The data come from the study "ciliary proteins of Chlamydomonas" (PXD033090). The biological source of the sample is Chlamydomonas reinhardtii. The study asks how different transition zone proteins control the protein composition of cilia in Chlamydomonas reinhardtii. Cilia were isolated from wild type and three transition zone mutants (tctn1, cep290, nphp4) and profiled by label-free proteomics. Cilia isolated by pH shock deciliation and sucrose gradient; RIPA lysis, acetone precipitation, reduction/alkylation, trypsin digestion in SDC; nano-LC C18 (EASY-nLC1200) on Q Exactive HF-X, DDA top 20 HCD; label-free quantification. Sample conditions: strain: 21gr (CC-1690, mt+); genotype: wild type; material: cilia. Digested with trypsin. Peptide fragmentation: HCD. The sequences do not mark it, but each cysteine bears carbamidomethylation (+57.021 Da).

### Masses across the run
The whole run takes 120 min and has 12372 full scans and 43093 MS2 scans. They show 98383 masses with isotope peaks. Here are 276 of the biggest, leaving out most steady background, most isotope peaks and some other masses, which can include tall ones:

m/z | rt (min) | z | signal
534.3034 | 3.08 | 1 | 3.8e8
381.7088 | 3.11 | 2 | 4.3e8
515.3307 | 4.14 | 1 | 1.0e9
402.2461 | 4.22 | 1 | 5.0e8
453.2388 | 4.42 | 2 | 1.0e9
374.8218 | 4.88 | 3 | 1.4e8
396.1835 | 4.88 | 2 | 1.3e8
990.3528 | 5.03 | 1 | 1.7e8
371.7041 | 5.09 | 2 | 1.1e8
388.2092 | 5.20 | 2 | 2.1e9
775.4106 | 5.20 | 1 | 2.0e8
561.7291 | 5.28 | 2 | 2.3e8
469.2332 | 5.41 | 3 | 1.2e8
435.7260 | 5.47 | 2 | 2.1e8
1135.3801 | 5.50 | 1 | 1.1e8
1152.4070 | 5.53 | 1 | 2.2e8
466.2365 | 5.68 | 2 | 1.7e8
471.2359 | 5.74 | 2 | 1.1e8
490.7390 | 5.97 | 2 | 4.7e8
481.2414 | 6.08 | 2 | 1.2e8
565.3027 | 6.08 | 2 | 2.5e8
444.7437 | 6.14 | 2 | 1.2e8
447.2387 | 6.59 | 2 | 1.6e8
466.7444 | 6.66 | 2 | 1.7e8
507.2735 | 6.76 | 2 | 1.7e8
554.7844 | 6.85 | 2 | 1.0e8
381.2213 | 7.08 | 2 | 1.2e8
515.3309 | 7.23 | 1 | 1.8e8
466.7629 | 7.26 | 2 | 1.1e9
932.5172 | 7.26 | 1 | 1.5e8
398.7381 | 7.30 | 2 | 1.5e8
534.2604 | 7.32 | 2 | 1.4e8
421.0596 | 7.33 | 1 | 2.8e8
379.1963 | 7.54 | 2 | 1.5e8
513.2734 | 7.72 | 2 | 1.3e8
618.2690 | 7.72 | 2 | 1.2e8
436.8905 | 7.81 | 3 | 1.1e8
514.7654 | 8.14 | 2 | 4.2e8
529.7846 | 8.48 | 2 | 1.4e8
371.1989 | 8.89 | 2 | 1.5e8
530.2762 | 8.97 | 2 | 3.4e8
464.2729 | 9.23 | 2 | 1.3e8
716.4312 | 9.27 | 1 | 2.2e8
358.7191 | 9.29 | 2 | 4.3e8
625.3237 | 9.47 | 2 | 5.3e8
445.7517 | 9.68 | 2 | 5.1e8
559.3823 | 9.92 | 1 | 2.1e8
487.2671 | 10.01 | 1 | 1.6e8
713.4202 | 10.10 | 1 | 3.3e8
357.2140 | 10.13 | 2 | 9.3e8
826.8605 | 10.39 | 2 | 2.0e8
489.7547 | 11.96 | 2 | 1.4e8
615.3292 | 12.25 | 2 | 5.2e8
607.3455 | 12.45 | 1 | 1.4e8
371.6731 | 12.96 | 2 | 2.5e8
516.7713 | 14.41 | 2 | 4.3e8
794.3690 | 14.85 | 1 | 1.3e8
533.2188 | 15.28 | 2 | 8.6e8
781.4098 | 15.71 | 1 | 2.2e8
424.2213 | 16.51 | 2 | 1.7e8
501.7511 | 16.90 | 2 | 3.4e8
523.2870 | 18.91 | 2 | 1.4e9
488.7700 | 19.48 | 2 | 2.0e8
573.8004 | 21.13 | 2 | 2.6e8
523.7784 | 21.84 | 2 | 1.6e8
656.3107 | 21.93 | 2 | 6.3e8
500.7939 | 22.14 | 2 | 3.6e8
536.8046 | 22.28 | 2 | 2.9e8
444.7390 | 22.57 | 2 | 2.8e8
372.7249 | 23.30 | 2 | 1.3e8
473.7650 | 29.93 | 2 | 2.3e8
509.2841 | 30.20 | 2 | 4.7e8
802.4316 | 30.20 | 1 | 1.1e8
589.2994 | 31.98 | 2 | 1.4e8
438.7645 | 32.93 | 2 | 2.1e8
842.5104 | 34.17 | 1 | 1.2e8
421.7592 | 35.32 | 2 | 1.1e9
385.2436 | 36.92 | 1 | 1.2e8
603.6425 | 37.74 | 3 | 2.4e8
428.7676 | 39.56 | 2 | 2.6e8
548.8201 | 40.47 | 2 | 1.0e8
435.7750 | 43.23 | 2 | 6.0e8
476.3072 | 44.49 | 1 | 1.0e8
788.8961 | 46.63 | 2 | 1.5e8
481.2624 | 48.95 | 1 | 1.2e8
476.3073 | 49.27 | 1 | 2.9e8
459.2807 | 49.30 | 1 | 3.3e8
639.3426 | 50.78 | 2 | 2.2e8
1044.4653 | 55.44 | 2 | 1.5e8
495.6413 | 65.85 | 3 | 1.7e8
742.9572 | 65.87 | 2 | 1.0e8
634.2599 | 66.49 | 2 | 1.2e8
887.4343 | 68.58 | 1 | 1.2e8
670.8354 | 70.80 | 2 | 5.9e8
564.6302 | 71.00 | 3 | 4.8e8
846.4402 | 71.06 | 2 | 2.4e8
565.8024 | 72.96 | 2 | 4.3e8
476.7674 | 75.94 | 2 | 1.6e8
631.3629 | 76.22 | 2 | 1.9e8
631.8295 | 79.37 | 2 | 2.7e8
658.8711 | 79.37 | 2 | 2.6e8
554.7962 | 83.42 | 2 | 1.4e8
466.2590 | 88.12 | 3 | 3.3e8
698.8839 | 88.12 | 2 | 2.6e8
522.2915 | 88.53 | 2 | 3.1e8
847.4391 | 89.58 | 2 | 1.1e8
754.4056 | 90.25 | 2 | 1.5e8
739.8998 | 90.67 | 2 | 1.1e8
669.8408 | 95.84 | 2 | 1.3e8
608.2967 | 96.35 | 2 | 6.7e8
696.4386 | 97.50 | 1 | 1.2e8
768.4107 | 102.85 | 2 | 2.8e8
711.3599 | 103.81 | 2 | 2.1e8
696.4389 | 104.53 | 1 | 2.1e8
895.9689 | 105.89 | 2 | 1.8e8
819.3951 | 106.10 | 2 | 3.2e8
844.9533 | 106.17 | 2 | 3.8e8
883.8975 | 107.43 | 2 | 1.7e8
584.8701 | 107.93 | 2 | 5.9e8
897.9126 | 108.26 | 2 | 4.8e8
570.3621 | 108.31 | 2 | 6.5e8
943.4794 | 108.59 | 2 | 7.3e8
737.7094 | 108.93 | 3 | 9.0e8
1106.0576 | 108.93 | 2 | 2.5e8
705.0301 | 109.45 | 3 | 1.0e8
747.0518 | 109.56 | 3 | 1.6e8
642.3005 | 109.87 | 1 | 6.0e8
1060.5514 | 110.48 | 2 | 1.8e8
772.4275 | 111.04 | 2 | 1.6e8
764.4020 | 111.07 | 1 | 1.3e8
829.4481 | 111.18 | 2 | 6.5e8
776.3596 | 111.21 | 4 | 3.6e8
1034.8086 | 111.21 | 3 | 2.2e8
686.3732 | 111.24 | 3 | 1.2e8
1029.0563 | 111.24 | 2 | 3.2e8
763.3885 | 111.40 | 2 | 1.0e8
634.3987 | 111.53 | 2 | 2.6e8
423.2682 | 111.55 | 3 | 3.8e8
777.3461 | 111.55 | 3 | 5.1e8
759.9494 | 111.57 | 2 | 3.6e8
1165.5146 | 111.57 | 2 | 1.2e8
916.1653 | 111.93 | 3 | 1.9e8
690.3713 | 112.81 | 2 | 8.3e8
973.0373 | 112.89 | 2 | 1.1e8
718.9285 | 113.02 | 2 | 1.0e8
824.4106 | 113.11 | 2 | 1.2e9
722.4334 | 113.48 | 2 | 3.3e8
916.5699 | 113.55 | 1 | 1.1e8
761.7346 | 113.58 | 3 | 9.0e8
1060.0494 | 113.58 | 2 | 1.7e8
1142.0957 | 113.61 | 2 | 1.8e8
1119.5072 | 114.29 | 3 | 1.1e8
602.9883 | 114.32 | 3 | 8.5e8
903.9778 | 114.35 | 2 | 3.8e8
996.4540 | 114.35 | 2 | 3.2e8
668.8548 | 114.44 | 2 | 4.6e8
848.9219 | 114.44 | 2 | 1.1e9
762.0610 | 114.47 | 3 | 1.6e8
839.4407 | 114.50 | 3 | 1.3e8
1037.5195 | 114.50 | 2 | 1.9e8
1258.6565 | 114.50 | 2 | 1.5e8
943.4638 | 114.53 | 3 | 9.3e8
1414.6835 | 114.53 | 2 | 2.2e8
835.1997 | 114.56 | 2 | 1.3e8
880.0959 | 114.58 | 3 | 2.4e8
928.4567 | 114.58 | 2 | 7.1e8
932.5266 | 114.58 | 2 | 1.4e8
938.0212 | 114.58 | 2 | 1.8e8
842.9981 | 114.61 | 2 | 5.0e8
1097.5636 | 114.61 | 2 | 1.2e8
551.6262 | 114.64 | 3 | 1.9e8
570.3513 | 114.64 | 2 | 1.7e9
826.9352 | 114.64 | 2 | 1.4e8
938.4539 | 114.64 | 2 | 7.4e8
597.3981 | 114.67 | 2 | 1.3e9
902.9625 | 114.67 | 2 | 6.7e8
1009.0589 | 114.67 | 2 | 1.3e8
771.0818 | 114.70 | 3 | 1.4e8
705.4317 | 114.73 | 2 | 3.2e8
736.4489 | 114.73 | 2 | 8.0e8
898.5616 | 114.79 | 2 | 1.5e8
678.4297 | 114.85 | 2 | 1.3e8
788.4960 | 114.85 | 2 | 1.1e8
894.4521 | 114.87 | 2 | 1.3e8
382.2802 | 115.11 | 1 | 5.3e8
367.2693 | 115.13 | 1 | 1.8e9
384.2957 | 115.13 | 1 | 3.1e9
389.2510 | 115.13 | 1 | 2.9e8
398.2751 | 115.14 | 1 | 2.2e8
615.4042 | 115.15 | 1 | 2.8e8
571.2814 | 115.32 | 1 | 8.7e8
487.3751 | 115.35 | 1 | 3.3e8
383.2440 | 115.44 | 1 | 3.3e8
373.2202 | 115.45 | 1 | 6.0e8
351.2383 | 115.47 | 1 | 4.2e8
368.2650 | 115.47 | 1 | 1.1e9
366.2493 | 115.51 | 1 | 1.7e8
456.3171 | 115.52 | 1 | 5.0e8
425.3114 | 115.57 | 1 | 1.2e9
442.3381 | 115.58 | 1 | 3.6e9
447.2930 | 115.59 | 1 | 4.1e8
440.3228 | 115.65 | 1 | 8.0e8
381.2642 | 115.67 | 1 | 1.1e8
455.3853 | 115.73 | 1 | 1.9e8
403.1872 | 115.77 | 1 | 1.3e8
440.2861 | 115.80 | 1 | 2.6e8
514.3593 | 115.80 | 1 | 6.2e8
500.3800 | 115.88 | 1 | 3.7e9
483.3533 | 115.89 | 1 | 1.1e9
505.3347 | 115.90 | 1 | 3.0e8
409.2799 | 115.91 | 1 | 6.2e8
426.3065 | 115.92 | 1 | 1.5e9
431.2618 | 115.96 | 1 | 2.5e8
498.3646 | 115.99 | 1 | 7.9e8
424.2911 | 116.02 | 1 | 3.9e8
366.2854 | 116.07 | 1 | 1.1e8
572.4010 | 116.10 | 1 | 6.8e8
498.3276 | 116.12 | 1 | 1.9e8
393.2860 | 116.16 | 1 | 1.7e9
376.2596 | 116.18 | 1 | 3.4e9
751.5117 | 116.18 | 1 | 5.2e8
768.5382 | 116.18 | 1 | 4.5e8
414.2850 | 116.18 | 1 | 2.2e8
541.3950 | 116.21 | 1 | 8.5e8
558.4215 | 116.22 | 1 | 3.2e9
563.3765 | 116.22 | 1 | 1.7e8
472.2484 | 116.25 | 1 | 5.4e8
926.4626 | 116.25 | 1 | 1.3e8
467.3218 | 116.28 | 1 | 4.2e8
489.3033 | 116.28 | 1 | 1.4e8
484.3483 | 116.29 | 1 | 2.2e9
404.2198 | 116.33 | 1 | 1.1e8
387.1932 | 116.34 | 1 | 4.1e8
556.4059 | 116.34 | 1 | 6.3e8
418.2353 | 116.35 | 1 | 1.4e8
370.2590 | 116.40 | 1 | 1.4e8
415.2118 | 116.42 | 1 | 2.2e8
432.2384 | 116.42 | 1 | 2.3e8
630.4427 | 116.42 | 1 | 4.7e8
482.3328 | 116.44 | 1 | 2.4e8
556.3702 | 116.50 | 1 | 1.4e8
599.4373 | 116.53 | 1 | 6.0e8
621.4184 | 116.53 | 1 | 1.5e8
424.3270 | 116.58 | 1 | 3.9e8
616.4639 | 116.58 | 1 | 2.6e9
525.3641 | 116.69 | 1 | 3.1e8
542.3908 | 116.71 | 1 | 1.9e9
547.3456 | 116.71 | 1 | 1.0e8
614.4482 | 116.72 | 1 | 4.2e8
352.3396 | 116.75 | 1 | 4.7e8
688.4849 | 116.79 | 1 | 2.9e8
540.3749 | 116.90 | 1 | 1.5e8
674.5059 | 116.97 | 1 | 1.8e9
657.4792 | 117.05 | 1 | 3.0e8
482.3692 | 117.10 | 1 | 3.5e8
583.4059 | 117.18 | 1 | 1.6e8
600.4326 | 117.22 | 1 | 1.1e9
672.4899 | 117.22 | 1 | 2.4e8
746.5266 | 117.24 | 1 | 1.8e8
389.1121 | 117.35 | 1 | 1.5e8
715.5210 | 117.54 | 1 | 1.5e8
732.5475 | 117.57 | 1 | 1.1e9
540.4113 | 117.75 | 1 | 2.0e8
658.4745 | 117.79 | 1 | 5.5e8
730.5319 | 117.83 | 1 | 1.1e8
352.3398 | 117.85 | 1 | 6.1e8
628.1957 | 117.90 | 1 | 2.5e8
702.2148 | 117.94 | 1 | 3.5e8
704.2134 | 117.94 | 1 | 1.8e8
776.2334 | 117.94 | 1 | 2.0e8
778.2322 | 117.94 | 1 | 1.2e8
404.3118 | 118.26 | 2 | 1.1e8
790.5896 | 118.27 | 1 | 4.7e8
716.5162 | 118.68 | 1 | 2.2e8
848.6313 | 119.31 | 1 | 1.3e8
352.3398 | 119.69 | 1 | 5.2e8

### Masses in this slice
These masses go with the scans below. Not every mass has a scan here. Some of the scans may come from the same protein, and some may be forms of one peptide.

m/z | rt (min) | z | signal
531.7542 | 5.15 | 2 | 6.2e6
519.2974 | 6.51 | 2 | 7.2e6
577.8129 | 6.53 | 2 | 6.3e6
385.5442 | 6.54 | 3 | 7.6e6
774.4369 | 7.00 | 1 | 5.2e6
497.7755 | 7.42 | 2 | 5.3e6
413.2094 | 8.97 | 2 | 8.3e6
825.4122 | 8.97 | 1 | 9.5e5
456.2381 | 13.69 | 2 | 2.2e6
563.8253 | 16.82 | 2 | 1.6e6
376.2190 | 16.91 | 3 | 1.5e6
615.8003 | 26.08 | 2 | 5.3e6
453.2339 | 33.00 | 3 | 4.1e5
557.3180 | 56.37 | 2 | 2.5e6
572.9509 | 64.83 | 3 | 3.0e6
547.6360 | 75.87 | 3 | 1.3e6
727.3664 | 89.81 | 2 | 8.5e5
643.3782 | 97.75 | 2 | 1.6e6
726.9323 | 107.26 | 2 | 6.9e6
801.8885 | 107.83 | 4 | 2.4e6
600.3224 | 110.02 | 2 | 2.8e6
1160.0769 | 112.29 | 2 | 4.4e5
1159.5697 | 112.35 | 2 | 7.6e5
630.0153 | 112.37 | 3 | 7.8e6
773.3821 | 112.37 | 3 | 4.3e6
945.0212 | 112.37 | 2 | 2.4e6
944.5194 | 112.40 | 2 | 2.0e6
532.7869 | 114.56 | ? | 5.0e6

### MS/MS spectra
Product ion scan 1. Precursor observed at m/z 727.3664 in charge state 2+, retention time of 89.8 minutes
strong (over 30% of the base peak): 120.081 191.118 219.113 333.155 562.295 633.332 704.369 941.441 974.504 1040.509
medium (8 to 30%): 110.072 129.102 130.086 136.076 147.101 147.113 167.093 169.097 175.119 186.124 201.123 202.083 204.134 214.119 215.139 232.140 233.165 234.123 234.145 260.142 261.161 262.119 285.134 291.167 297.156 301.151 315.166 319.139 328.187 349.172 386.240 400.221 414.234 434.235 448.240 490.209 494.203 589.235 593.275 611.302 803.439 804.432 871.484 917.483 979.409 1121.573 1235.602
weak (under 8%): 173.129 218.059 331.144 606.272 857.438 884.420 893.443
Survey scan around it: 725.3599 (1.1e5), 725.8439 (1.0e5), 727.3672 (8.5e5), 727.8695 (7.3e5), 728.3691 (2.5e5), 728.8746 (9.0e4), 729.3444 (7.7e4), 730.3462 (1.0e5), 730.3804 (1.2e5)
Identified fragments: immonium F at 120.081 | y1 at 175.119 | internal NV-CO at 186.124 | a2 at 191.118 | internal NV at 214.119 | b2 at 219.113 | internal FN-CO at 234.123 | internal FN at 262.119 | internal AGAT at 301.151 | internal NFG at 319.139 | b3 at 333.155 | y4 at 434.235 | y6 at 562.295 | y7 at 633.332 | y8 at 704.369 | y9 at 803.439 | y10 at 917.483 | y11 at 974.504 | y12 at 1121.573 | y13 at 1235.602
Top candidate: AFNFGNVAAGATASR
Probability correct: 99%
Close rivals: nothing close
From: Cilia- and flagella-associated protein 65 (CFAP65, A8JFU2)
Probably mixed in: ISNVVGCLYVDSK [z=2] - y1 at 147.113 | b2 at 201.123 | y2 at 234.145 | b3 at 315.166 | y3 at 349.172 | b4 at 414.234 | y4 at 448.240 | y5 at 611.302 | y7 at 884.420 | y8 at 941.441 | y9 at 1040.509

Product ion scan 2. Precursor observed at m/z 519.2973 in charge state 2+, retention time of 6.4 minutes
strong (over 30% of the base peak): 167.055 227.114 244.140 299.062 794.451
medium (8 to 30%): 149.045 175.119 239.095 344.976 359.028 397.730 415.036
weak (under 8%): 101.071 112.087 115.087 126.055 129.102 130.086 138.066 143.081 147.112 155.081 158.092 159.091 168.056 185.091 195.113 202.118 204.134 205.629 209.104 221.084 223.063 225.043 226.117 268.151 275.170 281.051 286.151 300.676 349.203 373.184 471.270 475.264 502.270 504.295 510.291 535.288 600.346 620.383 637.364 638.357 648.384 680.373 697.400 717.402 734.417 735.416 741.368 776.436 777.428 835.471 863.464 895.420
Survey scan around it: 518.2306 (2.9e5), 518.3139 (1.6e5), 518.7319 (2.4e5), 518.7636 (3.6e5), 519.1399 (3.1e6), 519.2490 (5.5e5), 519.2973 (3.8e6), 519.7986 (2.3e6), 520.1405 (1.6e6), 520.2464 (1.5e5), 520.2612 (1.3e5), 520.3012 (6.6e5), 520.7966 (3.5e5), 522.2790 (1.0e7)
Identified fragments: immonium Q at 101.071 | immonium R-NH3 at 112.087 | y1-NH3 at 158.092 | y1 at 175.119 | internal PP at 195.113 | b2-NH3 at 227.114 | b2 at 244.140 | b5²⁺ at 268.151 | y2-NH3 at 286.151 | y5²⁺ at 300.676 | y6²⁺ at 349.203 | y3-NH3 at 373.184 | y7²⁺ at 397.730 | precursor-H2O²⁺ at 510.291 | y5 at 600.346 | a6 at 620.383 | b6 at 648.384 | y6-NH3 at 680.373 | y6 at 697.400 | b7-H2O at 717.402 | b7 at 735.416 | y7-H2O at 776.436 | y7-NH3 at 777.428 | y7 at 794.451
Top candidate: SRPPPLSQR
Probability correct: 99%
Close rivals: nothing close
From: Cilia- and flagella-associated protein 65 (CFAP65, A8JFU2)

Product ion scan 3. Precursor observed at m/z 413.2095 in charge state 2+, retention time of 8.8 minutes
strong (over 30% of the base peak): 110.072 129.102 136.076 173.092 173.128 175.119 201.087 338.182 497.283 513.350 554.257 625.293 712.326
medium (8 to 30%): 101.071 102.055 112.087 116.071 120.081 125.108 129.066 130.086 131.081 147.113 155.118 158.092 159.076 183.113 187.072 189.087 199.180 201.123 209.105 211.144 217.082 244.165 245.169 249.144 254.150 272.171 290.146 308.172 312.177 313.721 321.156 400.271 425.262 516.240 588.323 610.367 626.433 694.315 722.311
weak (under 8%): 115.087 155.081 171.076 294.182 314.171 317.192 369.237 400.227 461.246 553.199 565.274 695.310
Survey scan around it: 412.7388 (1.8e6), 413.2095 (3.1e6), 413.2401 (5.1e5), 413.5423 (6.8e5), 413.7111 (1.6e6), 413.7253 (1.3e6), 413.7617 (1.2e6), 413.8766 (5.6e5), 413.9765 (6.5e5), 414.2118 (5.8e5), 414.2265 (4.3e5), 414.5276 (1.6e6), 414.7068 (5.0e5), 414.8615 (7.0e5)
Identified fragments: immonium E at 102.055 | immonium R-NH3 at 112.087 | internal SA-CO at 131.081 | immonium Y at 136.076 | y1-NH3 at 158.092 | internal SA at 159.076 | a2 at 173.128 | y1 at 175.119 | b2-H2O at 183.113 | internal SE-CO at 189.087 | b2 at 201.123 | internal SE at 217.082 | a3 at 244.165 | b3-H2O at 254.150 | y2-NH3 at 321.156 | y2 at 338.182 | y4 at 554.257 | y5 at 625.293 | y6-H2O at 694.315 | y6 at 712.326
Top candidate: LSASEYR
Probability correct: 98%
Close rivals: nothing close
From: Cilia- and flagella-associated protein 65 (CFAP65, A8JFU2)

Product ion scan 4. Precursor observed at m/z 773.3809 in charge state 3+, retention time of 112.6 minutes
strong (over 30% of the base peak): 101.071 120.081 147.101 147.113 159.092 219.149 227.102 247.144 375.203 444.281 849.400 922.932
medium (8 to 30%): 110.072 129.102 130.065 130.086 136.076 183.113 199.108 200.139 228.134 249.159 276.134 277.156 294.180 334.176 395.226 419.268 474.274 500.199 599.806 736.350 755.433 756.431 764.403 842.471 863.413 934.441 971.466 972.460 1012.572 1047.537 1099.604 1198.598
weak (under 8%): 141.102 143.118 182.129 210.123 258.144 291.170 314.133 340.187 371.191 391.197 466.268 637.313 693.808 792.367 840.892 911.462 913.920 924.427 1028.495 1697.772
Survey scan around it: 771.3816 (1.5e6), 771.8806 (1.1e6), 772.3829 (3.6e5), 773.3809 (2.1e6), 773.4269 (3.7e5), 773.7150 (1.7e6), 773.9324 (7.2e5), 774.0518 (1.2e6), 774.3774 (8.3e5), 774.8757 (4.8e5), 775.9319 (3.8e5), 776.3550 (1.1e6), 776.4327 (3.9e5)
Identified fragments: immonium Q at 101.071 | immonium F at 120.081 | y1-H2O at 129.102 | y1-NH3 at 130.086 | immonium Y at 136.076 | y1 at 147.113 | internal PE-CO at 199.108 | internal QV-CO at 200.139 | a2 at 219.149 | internal PE at 227.102 | internal QV at 228.134 | b2 at 247.144 | internal FQ at 276.134 | y2-NH3 at 277.156 | y2 at 294.180 | internal PES at 314.133 | b3 at 375.203 | y3 at 395.226 | y4 at 466.268 | b4 at 474.274 | internal PESAD at 500.199 | y10²⁺ at 599.806 | y13²⁺ at 736.350 | y14-NH3²⁺ at 792.367 | y15-NH3²⁺ at 840.892 | y15²⁺ at 849.400 | y8 at 911.462 | y16-H2O²⁺ at 913.920 | y16²⁺ at 922.932 | y17²⁺ at 972.460 | y10 at 1198.598 | y15 at 1697.772
Top candidate: VFQVFPESADMRPYGQATFK
Probability correct: 99%
Close rivals: nothing close
From: Cilia- and flagella-associated protein 65 (CFAP65, A8JFU2)

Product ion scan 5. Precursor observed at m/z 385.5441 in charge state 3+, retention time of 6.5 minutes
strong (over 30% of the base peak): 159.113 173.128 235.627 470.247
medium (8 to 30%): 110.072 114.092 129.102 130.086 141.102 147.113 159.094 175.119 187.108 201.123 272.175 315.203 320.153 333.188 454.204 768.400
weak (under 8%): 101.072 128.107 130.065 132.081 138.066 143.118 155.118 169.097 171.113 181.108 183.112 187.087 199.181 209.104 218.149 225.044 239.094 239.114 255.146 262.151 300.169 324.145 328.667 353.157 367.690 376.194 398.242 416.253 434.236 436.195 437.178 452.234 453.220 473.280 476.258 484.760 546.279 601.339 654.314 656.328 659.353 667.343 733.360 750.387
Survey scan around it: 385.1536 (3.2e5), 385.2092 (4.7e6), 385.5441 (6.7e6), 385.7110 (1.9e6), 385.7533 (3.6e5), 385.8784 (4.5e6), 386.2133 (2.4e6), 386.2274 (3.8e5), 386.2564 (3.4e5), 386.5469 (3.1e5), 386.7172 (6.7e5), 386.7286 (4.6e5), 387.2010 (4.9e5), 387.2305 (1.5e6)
Identified fragments: immonium H at 110.072 | y1-H2O at 129.102 | y1-NH3 at 130.086 | y1 at 147.113 | a2 at 159.113 | b2-H2O at 169.097 | b2 at 187.108 | y2-NH3 at 201.123 | y2 at 218.149 | y3 at 315.203 | internal TNH at 353.157 | y7-NH3²⁺ at 376.194 | y4-H2O at 398.242 | y4 at 416.253 | y8²⁺ at 434.236 | internal TNHT at 454.204 | y9²⁺ at 484.760 | y7-H2O at 750.387 | y7 at 768.400
Top candidate: SVTVTNHTPAK
Probability correct: 99%
Close rivals: nothing close
From: Cilia- and flagella-associated protein 65 (CFAP65, A8JFU2)

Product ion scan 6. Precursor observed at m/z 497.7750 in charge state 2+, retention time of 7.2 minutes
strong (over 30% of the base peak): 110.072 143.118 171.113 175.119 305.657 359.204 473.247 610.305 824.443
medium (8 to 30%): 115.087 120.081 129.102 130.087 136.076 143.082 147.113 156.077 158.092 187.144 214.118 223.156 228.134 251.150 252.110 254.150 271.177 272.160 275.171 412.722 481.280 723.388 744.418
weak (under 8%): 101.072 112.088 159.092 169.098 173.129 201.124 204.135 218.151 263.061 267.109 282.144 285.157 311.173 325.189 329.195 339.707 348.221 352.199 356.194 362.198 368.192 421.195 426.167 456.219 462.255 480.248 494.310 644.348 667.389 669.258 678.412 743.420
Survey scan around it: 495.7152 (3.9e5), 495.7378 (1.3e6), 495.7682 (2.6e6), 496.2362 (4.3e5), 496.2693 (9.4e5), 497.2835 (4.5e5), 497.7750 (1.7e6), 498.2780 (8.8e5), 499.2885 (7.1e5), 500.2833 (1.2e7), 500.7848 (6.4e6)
Identified fragments: immonium H at 110.072 | immonium R-NH3 at 112.088 | a2 at 143.118 | y1-NH3 at 158.092 | b2 at 171.113 | internal VT-CO at 173.129 | y1 at 175.119 | internal VT at 201.124 | internal LH-CO at 223.156 | internal LH at 251.150 | internal HN at 252.110 | b3-H2O at 254.150 | b3 at 272.160 | y5²⁺ at 305.657 | internal TLH at 352.199 | y3 at 359.204 | y6²⁺ at 362.198 | y7²⁺ at 412.722 | y4-NH3 at 456.219 | y8²⁺ at 462.255 | y4 at 473.247 | y5 at 610.305 | y6 at 723.388 | y7 at 824.443
Top candidate: AVTLHNPSR
Probability correct: 99%
Close rivals: nothing close
From: Cilia- and flagella-associated protein 65 (CFAP65, A8JFU2)

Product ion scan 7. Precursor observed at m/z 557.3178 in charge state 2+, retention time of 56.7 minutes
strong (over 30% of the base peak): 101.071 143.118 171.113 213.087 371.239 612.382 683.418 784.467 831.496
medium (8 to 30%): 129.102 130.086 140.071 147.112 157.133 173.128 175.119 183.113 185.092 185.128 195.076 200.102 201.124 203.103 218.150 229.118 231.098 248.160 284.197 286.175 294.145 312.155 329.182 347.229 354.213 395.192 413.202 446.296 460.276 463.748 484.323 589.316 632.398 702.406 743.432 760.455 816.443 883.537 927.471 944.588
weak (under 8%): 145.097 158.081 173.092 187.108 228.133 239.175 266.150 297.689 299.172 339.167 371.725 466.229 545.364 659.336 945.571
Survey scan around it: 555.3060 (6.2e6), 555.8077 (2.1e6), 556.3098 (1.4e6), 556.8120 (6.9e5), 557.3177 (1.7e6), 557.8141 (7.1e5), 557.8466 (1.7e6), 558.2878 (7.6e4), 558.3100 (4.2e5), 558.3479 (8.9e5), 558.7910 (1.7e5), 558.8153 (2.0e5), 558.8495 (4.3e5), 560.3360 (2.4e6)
Identified fragments: immonium Q at 101.071 | y1 at 175.119 | a2 at 203.103 | b2-H2O at 213.087 | b2 at 231.098 | b3-H2O at 312.155 | y3-NH3 at 354.213 | y3 at 371.239 | b4-H2O at 413.202 | y4 at 484.323 | y5 at 612.382 | y6 at 683.418 | y7 at 784.467 | y8 at 883.537
Top candidate: ETVTAQLPVR
Probability correct: 99%
Close rivals: nothing close
From: Cilia- and flagella-associated protein 65 (CFAP65, A8JFU2)
Probably mixed in: VALAQSVVVTK [z=2] - y1 at 147.112 | b2 at 171.113 | y2 at 248.160 | b3 at 284.197 | y3 at 347.229 | y4 at 446.296 | y5 at 545.364 | y6 at 632.398 | y7 at 760.455 | y8 at 831.496

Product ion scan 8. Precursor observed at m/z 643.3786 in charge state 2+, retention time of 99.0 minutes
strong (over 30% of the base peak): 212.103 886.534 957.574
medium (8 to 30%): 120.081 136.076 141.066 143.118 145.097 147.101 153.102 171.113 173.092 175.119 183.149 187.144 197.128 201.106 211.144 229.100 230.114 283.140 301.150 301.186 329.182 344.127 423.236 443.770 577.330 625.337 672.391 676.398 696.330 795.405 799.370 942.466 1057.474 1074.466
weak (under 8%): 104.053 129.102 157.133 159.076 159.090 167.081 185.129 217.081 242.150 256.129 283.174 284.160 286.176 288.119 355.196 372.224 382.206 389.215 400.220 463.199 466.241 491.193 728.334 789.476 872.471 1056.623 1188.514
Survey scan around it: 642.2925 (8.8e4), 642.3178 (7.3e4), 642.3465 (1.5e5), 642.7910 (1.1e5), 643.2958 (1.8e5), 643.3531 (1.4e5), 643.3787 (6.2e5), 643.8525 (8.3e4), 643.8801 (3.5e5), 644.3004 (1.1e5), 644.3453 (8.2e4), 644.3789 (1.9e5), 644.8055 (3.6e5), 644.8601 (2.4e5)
Identified fragments: b2-H2O at 141.066 | b2 at 159.076 | y1 at 175.119 | b3-H2O at 212.103 | b3 at 230.114 | internal AVA at 242.150 | a4 at 301.186 | b4 at 329.182 | a5 at 372.224 | b5-H2O at 382.206 | b5 at 400.220 | y8²⁺ at 443.770 | y5 at 577.330 | y6 at 676.398 | y7 at 789.476 | y8 at 886.534 | y9 at 957.574
Top candidate: GTAVAPLVTLSTR
Probability correct: 99%
Close rivals: nothing close
From: Cilia- and flagella-associated protein 65 (CFAP65, A8JFU2)

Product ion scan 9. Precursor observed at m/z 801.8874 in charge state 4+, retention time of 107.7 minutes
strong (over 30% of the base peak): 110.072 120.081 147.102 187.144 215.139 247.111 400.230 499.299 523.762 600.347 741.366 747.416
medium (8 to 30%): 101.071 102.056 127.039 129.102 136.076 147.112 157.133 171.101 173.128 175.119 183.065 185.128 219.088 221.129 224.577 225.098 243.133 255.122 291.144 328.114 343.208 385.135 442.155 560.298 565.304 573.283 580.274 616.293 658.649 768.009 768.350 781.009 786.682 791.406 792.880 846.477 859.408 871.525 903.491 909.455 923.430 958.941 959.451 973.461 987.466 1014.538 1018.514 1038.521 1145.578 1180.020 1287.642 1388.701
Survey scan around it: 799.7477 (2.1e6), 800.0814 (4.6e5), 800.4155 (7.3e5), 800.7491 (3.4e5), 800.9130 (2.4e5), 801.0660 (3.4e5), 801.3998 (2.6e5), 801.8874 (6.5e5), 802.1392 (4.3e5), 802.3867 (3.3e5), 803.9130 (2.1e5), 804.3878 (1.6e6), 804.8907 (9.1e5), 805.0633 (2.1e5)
Identified fragments: immonium E at 102.056 | immonium H at 110.072 | immonium F at 120.081 | y1 at 175.119 | internal HS at 225.098 | a3 at 291.144 | internal PDD at 328.114 | y3 at 343.208 | internal GPDD at 385.135 | y4 at 400.230 | y5 at 499.299 | b10²⁺ at 523.762 | y6 at 600.347 | b19³⁺ at 658.649 | b7 at 741.366 | y7 at 747.416 | b23³⁺ at 786.682 | b15-NH3²⁺ at 792.880 | y8 at 846.477 | y9 at 903.491 | b9 at 909.455 | b17²⁺ at 923.430 | b18²⁺ at 958.941 | b18²⁺ isotope at 959.451 | b19²⁺ at 987.466 | y10 at 1018.514 | y13 at 1287.642
Top candidate: FGNHSVVPAHFAVTHDEAGPDDGVFTVGPAR at M+1
Probability correct: 99%
Close rivals: nothing close
From: Cilia- and flagella-associated protein 65 (CFAP65, A8JFU2)

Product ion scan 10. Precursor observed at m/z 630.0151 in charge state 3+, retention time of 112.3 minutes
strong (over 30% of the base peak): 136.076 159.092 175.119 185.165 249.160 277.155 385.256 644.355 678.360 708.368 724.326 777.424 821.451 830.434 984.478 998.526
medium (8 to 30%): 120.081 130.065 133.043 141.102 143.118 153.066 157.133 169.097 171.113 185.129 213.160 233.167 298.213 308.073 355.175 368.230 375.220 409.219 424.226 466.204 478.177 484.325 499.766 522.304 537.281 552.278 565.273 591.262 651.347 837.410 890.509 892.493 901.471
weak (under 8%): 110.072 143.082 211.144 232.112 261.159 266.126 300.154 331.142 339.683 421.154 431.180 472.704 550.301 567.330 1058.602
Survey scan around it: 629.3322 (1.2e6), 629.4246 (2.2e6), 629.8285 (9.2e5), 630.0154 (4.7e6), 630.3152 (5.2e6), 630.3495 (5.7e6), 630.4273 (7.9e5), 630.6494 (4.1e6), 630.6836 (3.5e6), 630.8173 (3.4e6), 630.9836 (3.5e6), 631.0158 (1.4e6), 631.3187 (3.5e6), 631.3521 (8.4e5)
Identified fragments: immonium H at 110.072 | immonium C(cam) at 133.043 | immonium W at 159.092 | y1 at 175.119 | a2 at 185.165 | b2 at 213.160 | internal VAE at 300.154 | b6²⁺ at 339.683 | internal PAW at 355.175 | y3-NH3 at 368.230 | y3 at 385.256 | internal AEHQ at 466.204 | y4 at 484.325 | y8²⁺ at 499.766 | a5 at 522.304 | b5 at 550.301 | y5 at 644.355 | b6 at 678.360 | b7 at 777.424 | y6 at 830.434 | b8 at 890.509 | y7 at 901.471 | y8 at 998.526 | b10 at 1058.602
Top candidate: LVAEHQVLPAWCVPLR
Probability correct: 99%
Close rivals: nothing close
From: Cilia- and flagella-associated protein 65 (CFAP65, A8JFU2)

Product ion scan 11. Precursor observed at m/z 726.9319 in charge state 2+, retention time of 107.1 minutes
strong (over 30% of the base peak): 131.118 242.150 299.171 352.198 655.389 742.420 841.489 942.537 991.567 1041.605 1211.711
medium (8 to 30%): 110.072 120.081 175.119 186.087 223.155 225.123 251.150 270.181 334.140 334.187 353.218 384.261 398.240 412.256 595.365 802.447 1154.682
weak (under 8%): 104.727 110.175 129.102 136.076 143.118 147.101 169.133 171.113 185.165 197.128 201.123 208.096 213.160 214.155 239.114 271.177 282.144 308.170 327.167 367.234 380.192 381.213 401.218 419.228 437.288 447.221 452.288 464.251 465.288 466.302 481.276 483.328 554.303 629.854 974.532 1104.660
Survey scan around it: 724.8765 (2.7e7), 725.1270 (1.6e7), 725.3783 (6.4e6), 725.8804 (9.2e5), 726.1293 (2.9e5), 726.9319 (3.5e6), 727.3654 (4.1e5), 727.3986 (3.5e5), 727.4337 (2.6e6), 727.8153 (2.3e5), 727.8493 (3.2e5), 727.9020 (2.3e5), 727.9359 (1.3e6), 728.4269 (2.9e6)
Identified fragments: internal GL-CO at 143.118 | internal GL at 171.113 | y1 at 175.119 | internal LV-CO at 185.165 | internal QG at 186.087 | internal VT at 201.123 | internal LV at 213.160 | a2 at 214.155 | b2-NH3 at 225.123 | b2 at 242.150 | internal GLV at 270.181 | a3 at 271.177 | b3-NH3 at 282.144 | b3 at 299.171 | internal SPAA at 327.167 | a4 at 384.261 | internal QGLV at 398.240 | b4 at 412.256 | internal PAAGAL at 481.276 | y7 at 655.389 | y8 at 742.420 | y9 at 841.489 | y10 at 942.537 | y11 at 1041.605 | y12 at 1154.682 | y13 at 1211.711
Top candidate: LQGLVTVSPAAGALR
Probability correct: 99%
Close rivals: nothing close
From: Cilia- and flagella-associated protein 65 (CFAP65, A8JFU2)

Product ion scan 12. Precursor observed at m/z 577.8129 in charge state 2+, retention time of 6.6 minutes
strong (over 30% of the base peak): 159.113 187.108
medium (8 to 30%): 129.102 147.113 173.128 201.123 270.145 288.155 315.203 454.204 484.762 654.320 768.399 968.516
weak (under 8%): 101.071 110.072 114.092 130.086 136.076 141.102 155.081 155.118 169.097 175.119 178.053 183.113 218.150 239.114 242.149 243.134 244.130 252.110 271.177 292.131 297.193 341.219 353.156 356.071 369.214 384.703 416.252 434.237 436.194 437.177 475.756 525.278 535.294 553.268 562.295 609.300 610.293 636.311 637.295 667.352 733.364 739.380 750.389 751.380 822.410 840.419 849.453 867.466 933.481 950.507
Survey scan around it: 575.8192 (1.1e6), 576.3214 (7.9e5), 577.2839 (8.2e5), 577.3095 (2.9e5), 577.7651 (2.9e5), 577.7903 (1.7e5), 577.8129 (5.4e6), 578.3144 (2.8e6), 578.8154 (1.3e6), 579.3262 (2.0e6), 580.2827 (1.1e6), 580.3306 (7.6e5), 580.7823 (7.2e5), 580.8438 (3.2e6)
The same neutral mass as scan 5, in a different charge state and at about the same time. Recurring here: scan 5's b2, y1, y2, y3, y4, y7, y8²⁺ and y9²⁺.
Identified fragments: immonium H at 110.072 | y1-H2O at 129.102 | y1-NH3 at 130.086 | y1 at 147.113 | a2 at 159.113 | b2-H2O at 169.097 | b2 at 187.108 | y2-NH3 at 201.123 | y2 at 218.150 | internal HT at 239.114 | internal NH at 252.110 | b3-H2O at 270.145 | b3 at 288.155 | y3-H2O at 297.193 | y3 at 315.203 | internal TNH at 353.156 | b4-H2O at 369.214 | y7²⁺ at 384.703 | y4 at 416.252 | y8²⁺ at 434.237 | internal TNHT at 454.204 | y9-H2O²⁺ at 475.756 | y9²⁺ at 484.762 | y5-H2O at 535.294 | y6 at 667.352 | b7 at 739.380 | y7-H2O at 750.389 | y7-NH3 at 751.380 | y7 at 768.399 | b8-H2O at 822.410 | b8 at 840.419 | y8-H2O at 849.453 | y8 at 867.466 | y9-H2O at 950.507 | y9 at 968.516
Top candidate: SVTVTNHTPAK
Probability correct: 99%
Close rivals: nothing close
From: Cilia- and flagella-associated protein 65 (CFAP65, A8JFU2)

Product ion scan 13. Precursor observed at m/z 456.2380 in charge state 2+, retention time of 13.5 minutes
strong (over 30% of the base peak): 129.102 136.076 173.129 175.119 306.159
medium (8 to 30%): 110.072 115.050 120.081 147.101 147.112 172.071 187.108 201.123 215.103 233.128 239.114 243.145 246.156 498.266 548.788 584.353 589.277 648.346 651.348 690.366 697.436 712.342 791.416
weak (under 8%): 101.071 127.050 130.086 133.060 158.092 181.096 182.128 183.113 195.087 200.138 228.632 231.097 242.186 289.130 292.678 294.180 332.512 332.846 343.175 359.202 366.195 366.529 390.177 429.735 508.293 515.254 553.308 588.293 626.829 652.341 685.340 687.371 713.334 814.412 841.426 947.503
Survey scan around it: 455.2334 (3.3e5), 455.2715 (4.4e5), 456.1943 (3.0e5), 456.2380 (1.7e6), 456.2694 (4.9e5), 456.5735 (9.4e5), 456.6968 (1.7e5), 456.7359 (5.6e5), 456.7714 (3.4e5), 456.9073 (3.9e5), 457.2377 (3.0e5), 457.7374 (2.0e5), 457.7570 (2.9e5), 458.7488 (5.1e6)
Identified fragments: immonium Q at 101.071 | immonium F at 120.081 | y1-H2O at 129.102 | y1-NH3 at 130.086 | immonium Y at 136.076 | y1 at 147.112 | a2 at 233.128 | y2 at 294.180 | y6 at 651.348 | y7 at 814.412
Top candidate: PYGQATFK
Probability correct: 65%
Close rivals: nothing close
From: Cilia- and flagella-associated protein 65 (CFAP65, A8JFU2), if the peptide is right

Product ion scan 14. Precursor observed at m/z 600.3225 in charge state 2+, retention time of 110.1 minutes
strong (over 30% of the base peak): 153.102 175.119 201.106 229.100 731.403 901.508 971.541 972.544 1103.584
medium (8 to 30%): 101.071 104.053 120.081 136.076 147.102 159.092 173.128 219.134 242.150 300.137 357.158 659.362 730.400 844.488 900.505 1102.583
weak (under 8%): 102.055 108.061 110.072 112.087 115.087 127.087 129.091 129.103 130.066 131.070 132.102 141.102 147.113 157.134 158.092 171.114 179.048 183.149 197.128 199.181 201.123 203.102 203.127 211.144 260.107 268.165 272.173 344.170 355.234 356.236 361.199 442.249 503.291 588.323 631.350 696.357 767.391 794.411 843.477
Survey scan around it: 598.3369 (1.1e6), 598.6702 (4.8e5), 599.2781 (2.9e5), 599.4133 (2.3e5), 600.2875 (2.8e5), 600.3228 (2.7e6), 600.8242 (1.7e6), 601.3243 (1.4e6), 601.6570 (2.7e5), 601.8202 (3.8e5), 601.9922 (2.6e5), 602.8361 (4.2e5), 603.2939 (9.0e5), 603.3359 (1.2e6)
Identified fragments: immonium M at 104.053 | immonium R-NH3 at 112.087 | y1-NH3 at 158.092 | immonium W at 159.092 | internal GL at 171.114 | y1 at 175.119 | a2 at 201.106 | b2 at 229.100 | internal AGL at 242.150 | internal MAG at 260.107 | b3 at 300.137 | y2-NH3 at 344.170 | b4 at 357.158 | y2 at 361.199 | y4 at 588.323 | y5 at 659.362 | y6 at 730.400 | y7 at 843.477 | y8 at 900.505 | y9 at 971.541 | y10 at 1102.583
Top candidate: PMAGLAANLWR
Probability correct: 99%
Close rivals: nothing close
From: Cilia- and flagella-associated protein 65 (CFAP65, A8JFU2)

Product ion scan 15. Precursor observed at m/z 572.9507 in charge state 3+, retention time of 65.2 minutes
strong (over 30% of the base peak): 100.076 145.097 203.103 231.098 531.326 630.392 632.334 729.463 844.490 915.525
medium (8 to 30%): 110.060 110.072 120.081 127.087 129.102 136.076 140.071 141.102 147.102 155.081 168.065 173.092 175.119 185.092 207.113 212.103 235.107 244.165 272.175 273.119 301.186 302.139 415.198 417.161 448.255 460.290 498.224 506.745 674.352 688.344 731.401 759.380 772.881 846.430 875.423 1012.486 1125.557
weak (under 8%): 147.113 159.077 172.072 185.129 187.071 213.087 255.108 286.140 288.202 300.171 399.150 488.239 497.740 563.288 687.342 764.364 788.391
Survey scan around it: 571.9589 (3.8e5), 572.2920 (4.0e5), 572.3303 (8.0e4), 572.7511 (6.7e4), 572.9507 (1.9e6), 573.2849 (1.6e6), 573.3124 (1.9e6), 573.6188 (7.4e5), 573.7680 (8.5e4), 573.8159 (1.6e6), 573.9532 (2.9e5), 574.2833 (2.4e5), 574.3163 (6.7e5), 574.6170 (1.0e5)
Identified fragments: immonium H at 110.072 | immonium F at 120.081 | y1-H2O at 129.102 | a2 at 145.097 | y1 at 147.113 | b2-H2O at 155.081 | b2 at 173.092 | b3-H2O at 212.103 | y2 at 244.165 | internal TGN-H2O at 255.108 | internal TGN at 273.119 | y3 at 301.186 | y4 at 448.255 | y9-H2O²⁺ at 497.740 | y9²⁺ at 506.745 | y10²⁺ at 563.288 | y6 at 674.352 | y12²⁺ at 687.342 | y14-NH3²⁺ at 764.364 | y14²⁺ at 772.881 | y7 at 788.391 | y8 at 875.423 | y9 at 1012.486 | y10 at 1125.557
Top candidate: ATGNTFLHSNPEFGPK
Probability correct: 99%
Close rivals: nothing close
From: Cilia- and flagella-associated protein 65 (CFAP65, A8JFU2)

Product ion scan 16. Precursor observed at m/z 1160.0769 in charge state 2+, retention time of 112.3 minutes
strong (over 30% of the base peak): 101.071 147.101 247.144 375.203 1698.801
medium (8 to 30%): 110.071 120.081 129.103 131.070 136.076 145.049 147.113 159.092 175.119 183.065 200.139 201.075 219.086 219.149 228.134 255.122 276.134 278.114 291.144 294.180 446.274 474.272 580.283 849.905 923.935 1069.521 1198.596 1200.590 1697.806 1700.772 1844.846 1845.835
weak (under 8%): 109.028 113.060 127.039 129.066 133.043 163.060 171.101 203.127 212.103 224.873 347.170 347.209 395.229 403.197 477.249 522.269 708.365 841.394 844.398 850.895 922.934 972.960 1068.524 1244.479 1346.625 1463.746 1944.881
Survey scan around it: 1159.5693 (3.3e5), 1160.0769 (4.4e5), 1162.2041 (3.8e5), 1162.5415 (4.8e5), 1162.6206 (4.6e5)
Identified fragments: immonium Q at 101.071 | immonium F at 120.081 | y1-H2O at 129.103 | immonium Y at 136.076 | y1 at 147.113 | a2 at 219.149 | b2 at 247.144 | y2 at 294.180 | a3 at 347.209 | b3 at 375.203 | y3 at 395.229 | a4 at 446.274 | b4 at 474.272 | internal FQVF at 522.269 | y16²⁺ at 922.934 | y10 at 1198.596 | y15 at 1697.806 | y15 isotope at 1698.801 | y16 at 1844.846 | y16 isotope at 1845.835
Top candidate: VFQVFPESADMRPYGQATFK at M+1
Probability correct: 90%
Close rivals: nothing close
From: Cilia- and flagella-associated protein 65 (CFAP65, A8JFU2)

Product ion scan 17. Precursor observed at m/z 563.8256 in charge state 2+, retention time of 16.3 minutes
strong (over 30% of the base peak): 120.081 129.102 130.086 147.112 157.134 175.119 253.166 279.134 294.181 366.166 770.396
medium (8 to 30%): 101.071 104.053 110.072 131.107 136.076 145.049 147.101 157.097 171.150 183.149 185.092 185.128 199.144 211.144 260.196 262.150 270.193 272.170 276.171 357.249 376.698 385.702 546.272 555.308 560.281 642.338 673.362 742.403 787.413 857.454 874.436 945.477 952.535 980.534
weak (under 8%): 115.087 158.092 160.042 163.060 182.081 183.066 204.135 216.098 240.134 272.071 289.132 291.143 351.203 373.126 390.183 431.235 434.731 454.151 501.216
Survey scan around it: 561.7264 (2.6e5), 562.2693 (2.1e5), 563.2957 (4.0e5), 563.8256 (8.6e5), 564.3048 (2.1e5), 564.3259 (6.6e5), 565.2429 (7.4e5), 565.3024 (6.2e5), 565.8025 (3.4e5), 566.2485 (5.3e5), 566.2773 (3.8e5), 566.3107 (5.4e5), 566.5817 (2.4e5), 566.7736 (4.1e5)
Identified fragments: immonium Q at 101.071 | immonium M at 104.053 | y1-H2O at 129.102 | y1-NH3 at 130.086 | y1 at 147.112 | b2-NH3 at 253.166 | y2 at 260.196 | b2 at 270.193 | y3 at 357.249 | b7-H2O²⁺ at 376.698 | b7²⁺ at 385.702 | b5 at 555.308 | b6 at 642.338 | a7 at 742.403 | b7 at 770.396 | y8 at 857.454 | a9 at 952.535 | b9 at 980.534
Top candidate: LRPGMSQPLK
Probability correct: 99%
Close rivals: nothing close
From: Cilia- and flagella-associated protein 65 (CFAP65, A8JFU2)

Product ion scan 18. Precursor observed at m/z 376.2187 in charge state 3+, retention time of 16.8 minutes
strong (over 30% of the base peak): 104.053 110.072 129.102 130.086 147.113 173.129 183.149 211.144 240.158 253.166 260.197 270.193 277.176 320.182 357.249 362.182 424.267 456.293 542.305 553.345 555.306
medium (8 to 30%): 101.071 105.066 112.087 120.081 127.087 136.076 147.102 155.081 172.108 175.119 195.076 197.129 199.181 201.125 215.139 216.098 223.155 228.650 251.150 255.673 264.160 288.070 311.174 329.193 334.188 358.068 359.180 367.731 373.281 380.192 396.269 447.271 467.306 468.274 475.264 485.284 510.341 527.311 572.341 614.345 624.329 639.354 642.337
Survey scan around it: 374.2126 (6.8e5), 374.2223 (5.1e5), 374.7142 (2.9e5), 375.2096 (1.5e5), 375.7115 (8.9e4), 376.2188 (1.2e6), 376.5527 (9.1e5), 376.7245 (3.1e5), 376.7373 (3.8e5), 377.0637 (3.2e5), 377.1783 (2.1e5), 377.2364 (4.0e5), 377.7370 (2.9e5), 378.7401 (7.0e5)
Same neutral mass as scan 17, at another charge. Shared peaks include scan 17's b2, b5, b6, y1, y2 and y3.
Identified fragments: immonium Q at 101.071 | immonium M at 104.053 | immonium R-NH3 at 112.087 | b2-NH3²⁺ at 127.087 | y1-H2O at 129.102 | y1-NH3 at 130.086 | y1 at 147.113 | b3-H2O²⁺ at 175.119 | b2-NH3 at 253.166 | y2 at 260.197 | b2 at 270.193 | y3 at 357.249 | a4 at 396.269 | b4 at 424.267 | a5 at 527.311 | b5 at 555.306 | y5 at 572.341 | a6 at 614.345 | b6-H2O at 624.329 | b6 at 642.337
Top candidate: LRPGMSQPLK
Probability correct: 99%
Close rivals: nothing close
From: Cilia- and flagella-associated protein 65 (CFAP65, A8JFU2)

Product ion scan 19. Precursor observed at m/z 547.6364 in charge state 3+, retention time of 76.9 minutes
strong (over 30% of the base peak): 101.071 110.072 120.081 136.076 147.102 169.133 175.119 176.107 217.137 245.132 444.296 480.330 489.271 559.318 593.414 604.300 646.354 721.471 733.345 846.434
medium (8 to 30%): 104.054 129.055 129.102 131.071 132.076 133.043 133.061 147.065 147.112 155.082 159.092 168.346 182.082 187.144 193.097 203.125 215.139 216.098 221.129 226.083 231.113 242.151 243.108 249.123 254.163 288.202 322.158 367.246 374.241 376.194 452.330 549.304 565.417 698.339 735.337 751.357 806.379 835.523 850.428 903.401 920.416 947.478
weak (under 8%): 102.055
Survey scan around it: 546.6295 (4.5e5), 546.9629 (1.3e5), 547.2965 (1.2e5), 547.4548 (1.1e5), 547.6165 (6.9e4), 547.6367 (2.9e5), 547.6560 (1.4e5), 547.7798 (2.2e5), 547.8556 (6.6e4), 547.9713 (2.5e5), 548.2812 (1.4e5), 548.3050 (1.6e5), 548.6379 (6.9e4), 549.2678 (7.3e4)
Identified fragments: immonium Q at 101.071 | immonium C(cam) at 133.043 | y1 at 175.119 | b2 at 254.163 | y2 at 288.202 | b3 at 367.246 | y4 at 444.296 | b4 at 480.330 | b8-H2O²⁺ at 489.271 | y5 at 559.318 | a5 at 565.417 | b5 at 593.414 | y6 at 646.354 | b6 at 721.471 | y7 at 806.379 | b7 at 835.523 | y8-NH3 at 903.401 | y8 at 920.416
Top candidate: RPLLLQNCSDGVLR
Probability correct: 99%
Close rivals: nothing close
From: Cilia- and flagella-associated protein 65 (CFAP65, A8JFU2)

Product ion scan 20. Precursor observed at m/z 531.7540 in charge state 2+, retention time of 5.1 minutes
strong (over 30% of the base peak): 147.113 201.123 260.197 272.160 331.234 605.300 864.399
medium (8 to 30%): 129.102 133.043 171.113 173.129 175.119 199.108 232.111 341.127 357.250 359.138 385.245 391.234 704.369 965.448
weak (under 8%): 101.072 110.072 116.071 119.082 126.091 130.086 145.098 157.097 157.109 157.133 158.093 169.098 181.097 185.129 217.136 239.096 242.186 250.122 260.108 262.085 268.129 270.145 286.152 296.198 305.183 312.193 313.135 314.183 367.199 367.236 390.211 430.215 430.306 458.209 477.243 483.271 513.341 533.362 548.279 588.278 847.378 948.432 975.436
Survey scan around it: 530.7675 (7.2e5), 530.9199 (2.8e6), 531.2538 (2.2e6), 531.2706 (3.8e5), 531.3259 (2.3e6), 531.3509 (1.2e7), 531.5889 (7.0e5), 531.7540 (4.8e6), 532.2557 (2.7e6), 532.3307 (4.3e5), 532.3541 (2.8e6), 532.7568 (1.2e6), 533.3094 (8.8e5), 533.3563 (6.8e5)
Identified fragments: immonium Q at 101.072 | immonium C(cam) at 133.043 | y1-H2O at 157.109 | y1-NH3 at 158.093 | a2 at 171.113 | y1 at 175.119 | b2-H2O at 181.097 | b2 at 199.108 | y2-NH3 at 286.152 | b3-H2O at 341.127 | b3 at 359.138 | y3 at 390.211 | a4 at 430.215 | b4 at 458.209 | y4 at 477.243 | y5 at 548.279 | y6-NH3 at 588.278 | y6 at 605.300 | y7 at 704.369 | y8-NH3 at 847.378 | y8 at 864.399 | y9 at 965.448
Top candidate: PTCVGASSQR
Probability correct: 99%
Close rivals: nothing close
From: Cilia- and flagella-associated protein 65 (CFAP65, A8JFU2)

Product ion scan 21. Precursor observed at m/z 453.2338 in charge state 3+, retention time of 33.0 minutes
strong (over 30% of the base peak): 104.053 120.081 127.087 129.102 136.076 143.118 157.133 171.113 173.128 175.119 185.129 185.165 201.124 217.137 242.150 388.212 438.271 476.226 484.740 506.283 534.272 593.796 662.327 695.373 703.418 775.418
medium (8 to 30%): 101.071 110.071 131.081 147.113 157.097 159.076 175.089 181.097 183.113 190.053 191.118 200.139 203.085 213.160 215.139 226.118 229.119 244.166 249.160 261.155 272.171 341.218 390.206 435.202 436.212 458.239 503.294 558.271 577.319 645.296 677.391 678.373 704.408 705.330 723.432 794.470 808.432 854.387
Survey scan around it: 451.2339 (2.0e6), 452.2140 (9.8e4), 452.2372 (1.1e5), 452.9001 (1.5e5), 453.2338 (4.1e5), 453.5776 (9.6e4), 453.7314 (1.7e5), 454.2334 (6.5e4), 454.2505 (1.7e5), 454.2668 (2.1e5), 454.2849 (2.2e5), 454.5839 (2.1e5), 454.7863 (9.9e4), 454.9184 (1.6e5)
Identified fragments: immonium F at 120.081 | a2 at 143.118 | b2 at 171.113 | y1 at 175.119 | y3²⁺ at 181.097 | b3 at 242.150 | y7²⁺ at 436.212 | y4 at 458.239 | y8-NH3²⁺ at 476.226 | y8²⁺ at 484.740 | y9²⁺ at 558.271 | y10²⁺ at 593.796 | y7-NH3 at 854.387
Top candidate: AVAFPPCRPGER at M+1
Probability correct: 99%
Close rivals: nothing close
From: Cilia- and flagella-associated protein 65 (CFAP65, A8JFU2)

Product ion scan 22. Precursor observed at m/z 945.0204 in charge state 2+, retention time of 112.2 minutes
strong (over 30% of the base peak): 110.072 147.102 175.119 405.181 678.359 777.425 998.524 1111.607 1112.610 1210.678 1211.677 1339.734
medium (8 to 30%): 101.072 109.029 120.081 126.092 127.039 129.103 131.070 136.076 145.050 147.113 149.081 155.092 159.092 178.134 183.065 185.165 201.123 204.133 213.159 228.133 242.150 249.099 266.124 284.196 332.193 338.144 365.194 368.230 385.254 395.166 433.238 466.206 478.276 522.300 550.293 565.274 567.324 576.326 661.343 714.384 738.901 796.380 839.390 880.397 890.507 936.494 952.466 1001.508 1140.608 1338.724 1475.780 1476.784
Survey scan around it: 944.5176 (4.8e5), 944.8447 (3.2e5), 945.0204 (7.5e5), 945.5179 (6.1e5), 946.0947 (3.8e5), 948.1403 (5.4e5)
Identified fragments: immonium Q at 101.072 | immonium H at 110.072 | immonium W at 159.092 | y1 at 175.119 | a2 at 185.165 | b2 at 213.159 | internal QV at 228.133 | internal HQ at 266.124 | b3 at 284.196 | internal AEH at 338.144 | internal HQV at 365.194 | y3-NH3 at 368.230 | y3 at 385.254 | internal EHQ at 395.166 | internal AEHQ at 466.206 | internal HQVL at 478.276 | a5 at 522.300 | b5 at 550.293 | b6-NH3 at 661.343 | b6 at 678.359 | b7 at 777.425 | b8 at 890.507 | y8 at 998.524 | y9 at 1111.607 | y9 isotope at 1112.610 | y10 at 1210.678 | y10 isotope at 1211.677 | y11 at 1338.724 | y11 isotope at 1339.734 | y12 at 1475.780 | y12 isotope at 1476.784
Top candidate: LVAEHQVLPAWCVPLR at M+1
Probability correct: 99%
Close rivals: nothing close
From: Cilia- and flagella-associated protein 65 (CFAP65, A8JFU2)

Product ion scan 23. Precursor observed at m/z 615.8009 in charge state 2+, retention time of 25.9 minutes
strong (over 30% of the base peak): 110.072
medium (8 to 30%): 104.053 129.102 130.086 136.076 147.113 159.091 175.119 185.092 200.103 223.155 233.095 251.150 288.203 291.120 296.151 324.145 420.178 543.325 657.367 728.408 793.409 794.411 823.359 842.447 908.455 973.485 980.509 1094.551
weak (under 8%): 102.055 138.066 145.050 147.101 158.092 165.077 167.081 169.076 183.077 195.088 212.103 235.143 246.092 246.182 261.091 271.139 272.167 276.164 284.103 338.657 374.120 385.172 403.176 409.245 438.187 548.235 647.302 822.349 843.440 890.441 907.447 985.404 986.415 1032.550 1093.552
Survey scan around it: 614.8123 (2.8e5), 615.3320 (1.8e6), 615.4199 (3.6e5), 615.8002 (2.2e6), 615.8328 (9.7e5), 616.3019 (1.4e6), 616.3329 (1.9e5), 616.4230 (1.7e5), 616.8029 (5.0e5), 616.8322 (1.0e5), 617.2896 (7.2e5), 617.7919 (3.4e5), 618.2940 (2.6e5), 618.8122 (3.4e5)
Identified fragments: immonium E at 102.055 | immonium H at 110.072 | y1-H2O at 129.102 | y1-NH3 at 130.086 | immonium Y at 136.076 | y1 at 147.113 | immonium W at 159.091 | internal NP at 212.103 | y2 at 246.182 | a2 at 296.151 | b2 at 324.145 | internal PGTE at 385.172 | y3 at 409.245 | b3-H2O at 420.178 | b3 at 438.187 | internal PGTEY at 548.235 | internal PGTEYV at 647.302 | y7 at 793.409 | b7 at 822.349 | y8-NH3 at 890.441 | y8 at 907.447 | b8 at 985.404
Top candidate: HWNPGTEYVK
Probability correct: 99%
Close rivals: nothing close
From: Cilia- and flagella-associated protein 65 (CFAP65, A8JFU2)

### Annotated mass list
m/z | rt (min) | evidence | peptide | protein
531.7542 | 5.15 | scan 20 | PTCVGASSQR | CFAP65
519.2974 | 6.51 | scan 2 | SRPPPLSQR | CFAP65
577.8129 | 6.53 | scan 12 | SVTVTNHTPAK | CFAP65
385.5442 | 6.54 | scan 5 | SVTVTNHTPAK | CFAP65
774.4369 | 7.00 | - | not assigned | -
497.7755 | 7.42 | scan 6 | AVTLHNPSR | CFAP65
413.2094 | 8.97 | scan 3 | LSASEYR | CFAP65
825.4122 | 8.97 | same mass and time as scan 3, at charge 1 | LSASEYR | CFAP65
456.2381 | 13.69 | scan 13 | PYGQATFK (uncertain) | CFAP65, if the peptide is right
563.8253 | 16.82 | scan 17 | LRPGMSQPLK | CFAP65
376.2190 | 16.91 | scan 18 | LRPGMSQPLK | CFAP65
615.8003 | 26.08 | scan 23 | HWNPGTEYVK | CFAP65
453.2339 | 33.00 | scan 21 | AVAFPPCRPGER at M+1 | CFAP65
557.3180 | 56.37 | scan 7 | ETVTAQLPVR | CFAP65
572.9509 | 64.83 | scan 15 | ATGNTFLHSNPEFGPK | CFAP65
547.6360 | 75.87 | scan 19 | RPLLLQNCSDGVLR | CFAP65
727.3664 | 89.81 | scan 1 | AFNFGNVAAGATASR | CFAP65
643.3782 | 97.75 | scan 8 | GTAVAPLVTLSTR | CFAP65
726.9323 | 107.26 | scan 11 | LQGLVTVSPAAGALR | CFAP65
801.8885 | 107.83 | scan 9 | FGNHSVVPAHFAVTHDEAGPDDGVFTVGPAR at M+1 | CFAP65
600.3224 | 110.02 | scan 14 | PMAGLAANLWR | CFAP65
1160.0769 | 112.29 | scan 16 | VFQVFPESADMRPYGQATFK at M+1 | CFAP65
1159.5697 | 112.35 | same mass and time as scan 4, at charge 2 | VFQVFPESADMRPYGQATFK | CFAP65
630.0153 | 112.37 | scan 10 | LVAEHQVLPAWCVPLR | CFAP65
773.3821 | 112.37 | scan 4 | VFQVFPESADMRPYGQATFK | CFAP65
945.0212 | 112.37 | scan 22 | LVAEHQVLPAWCVPLR at M+1 | CFAP65
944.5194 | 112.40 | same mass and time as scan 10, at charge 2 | LVAEHQVLPAWCVPLR | CFAP65
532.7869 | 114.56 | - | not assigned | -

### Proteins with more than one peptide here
- Scans 1, 2, 3, 4, 5, 6, 7, 8, 9, 10, 11, 12, 14, 15, 16, 17, 18, 19, 20, 21, 22 and 23: 18 peptides of Cilia- and flagella-associated protein 65 (CFAP65, A8JFU2). These scans cover residues 51-60, 94-103, 155-164, 261-291, 335-362, 409-419, 444-452, 504-521, 545-564, 594-625, 632-643, 744-762, 775-789 and 904-917 of its 2118 residues. Scan 13 may belong here too.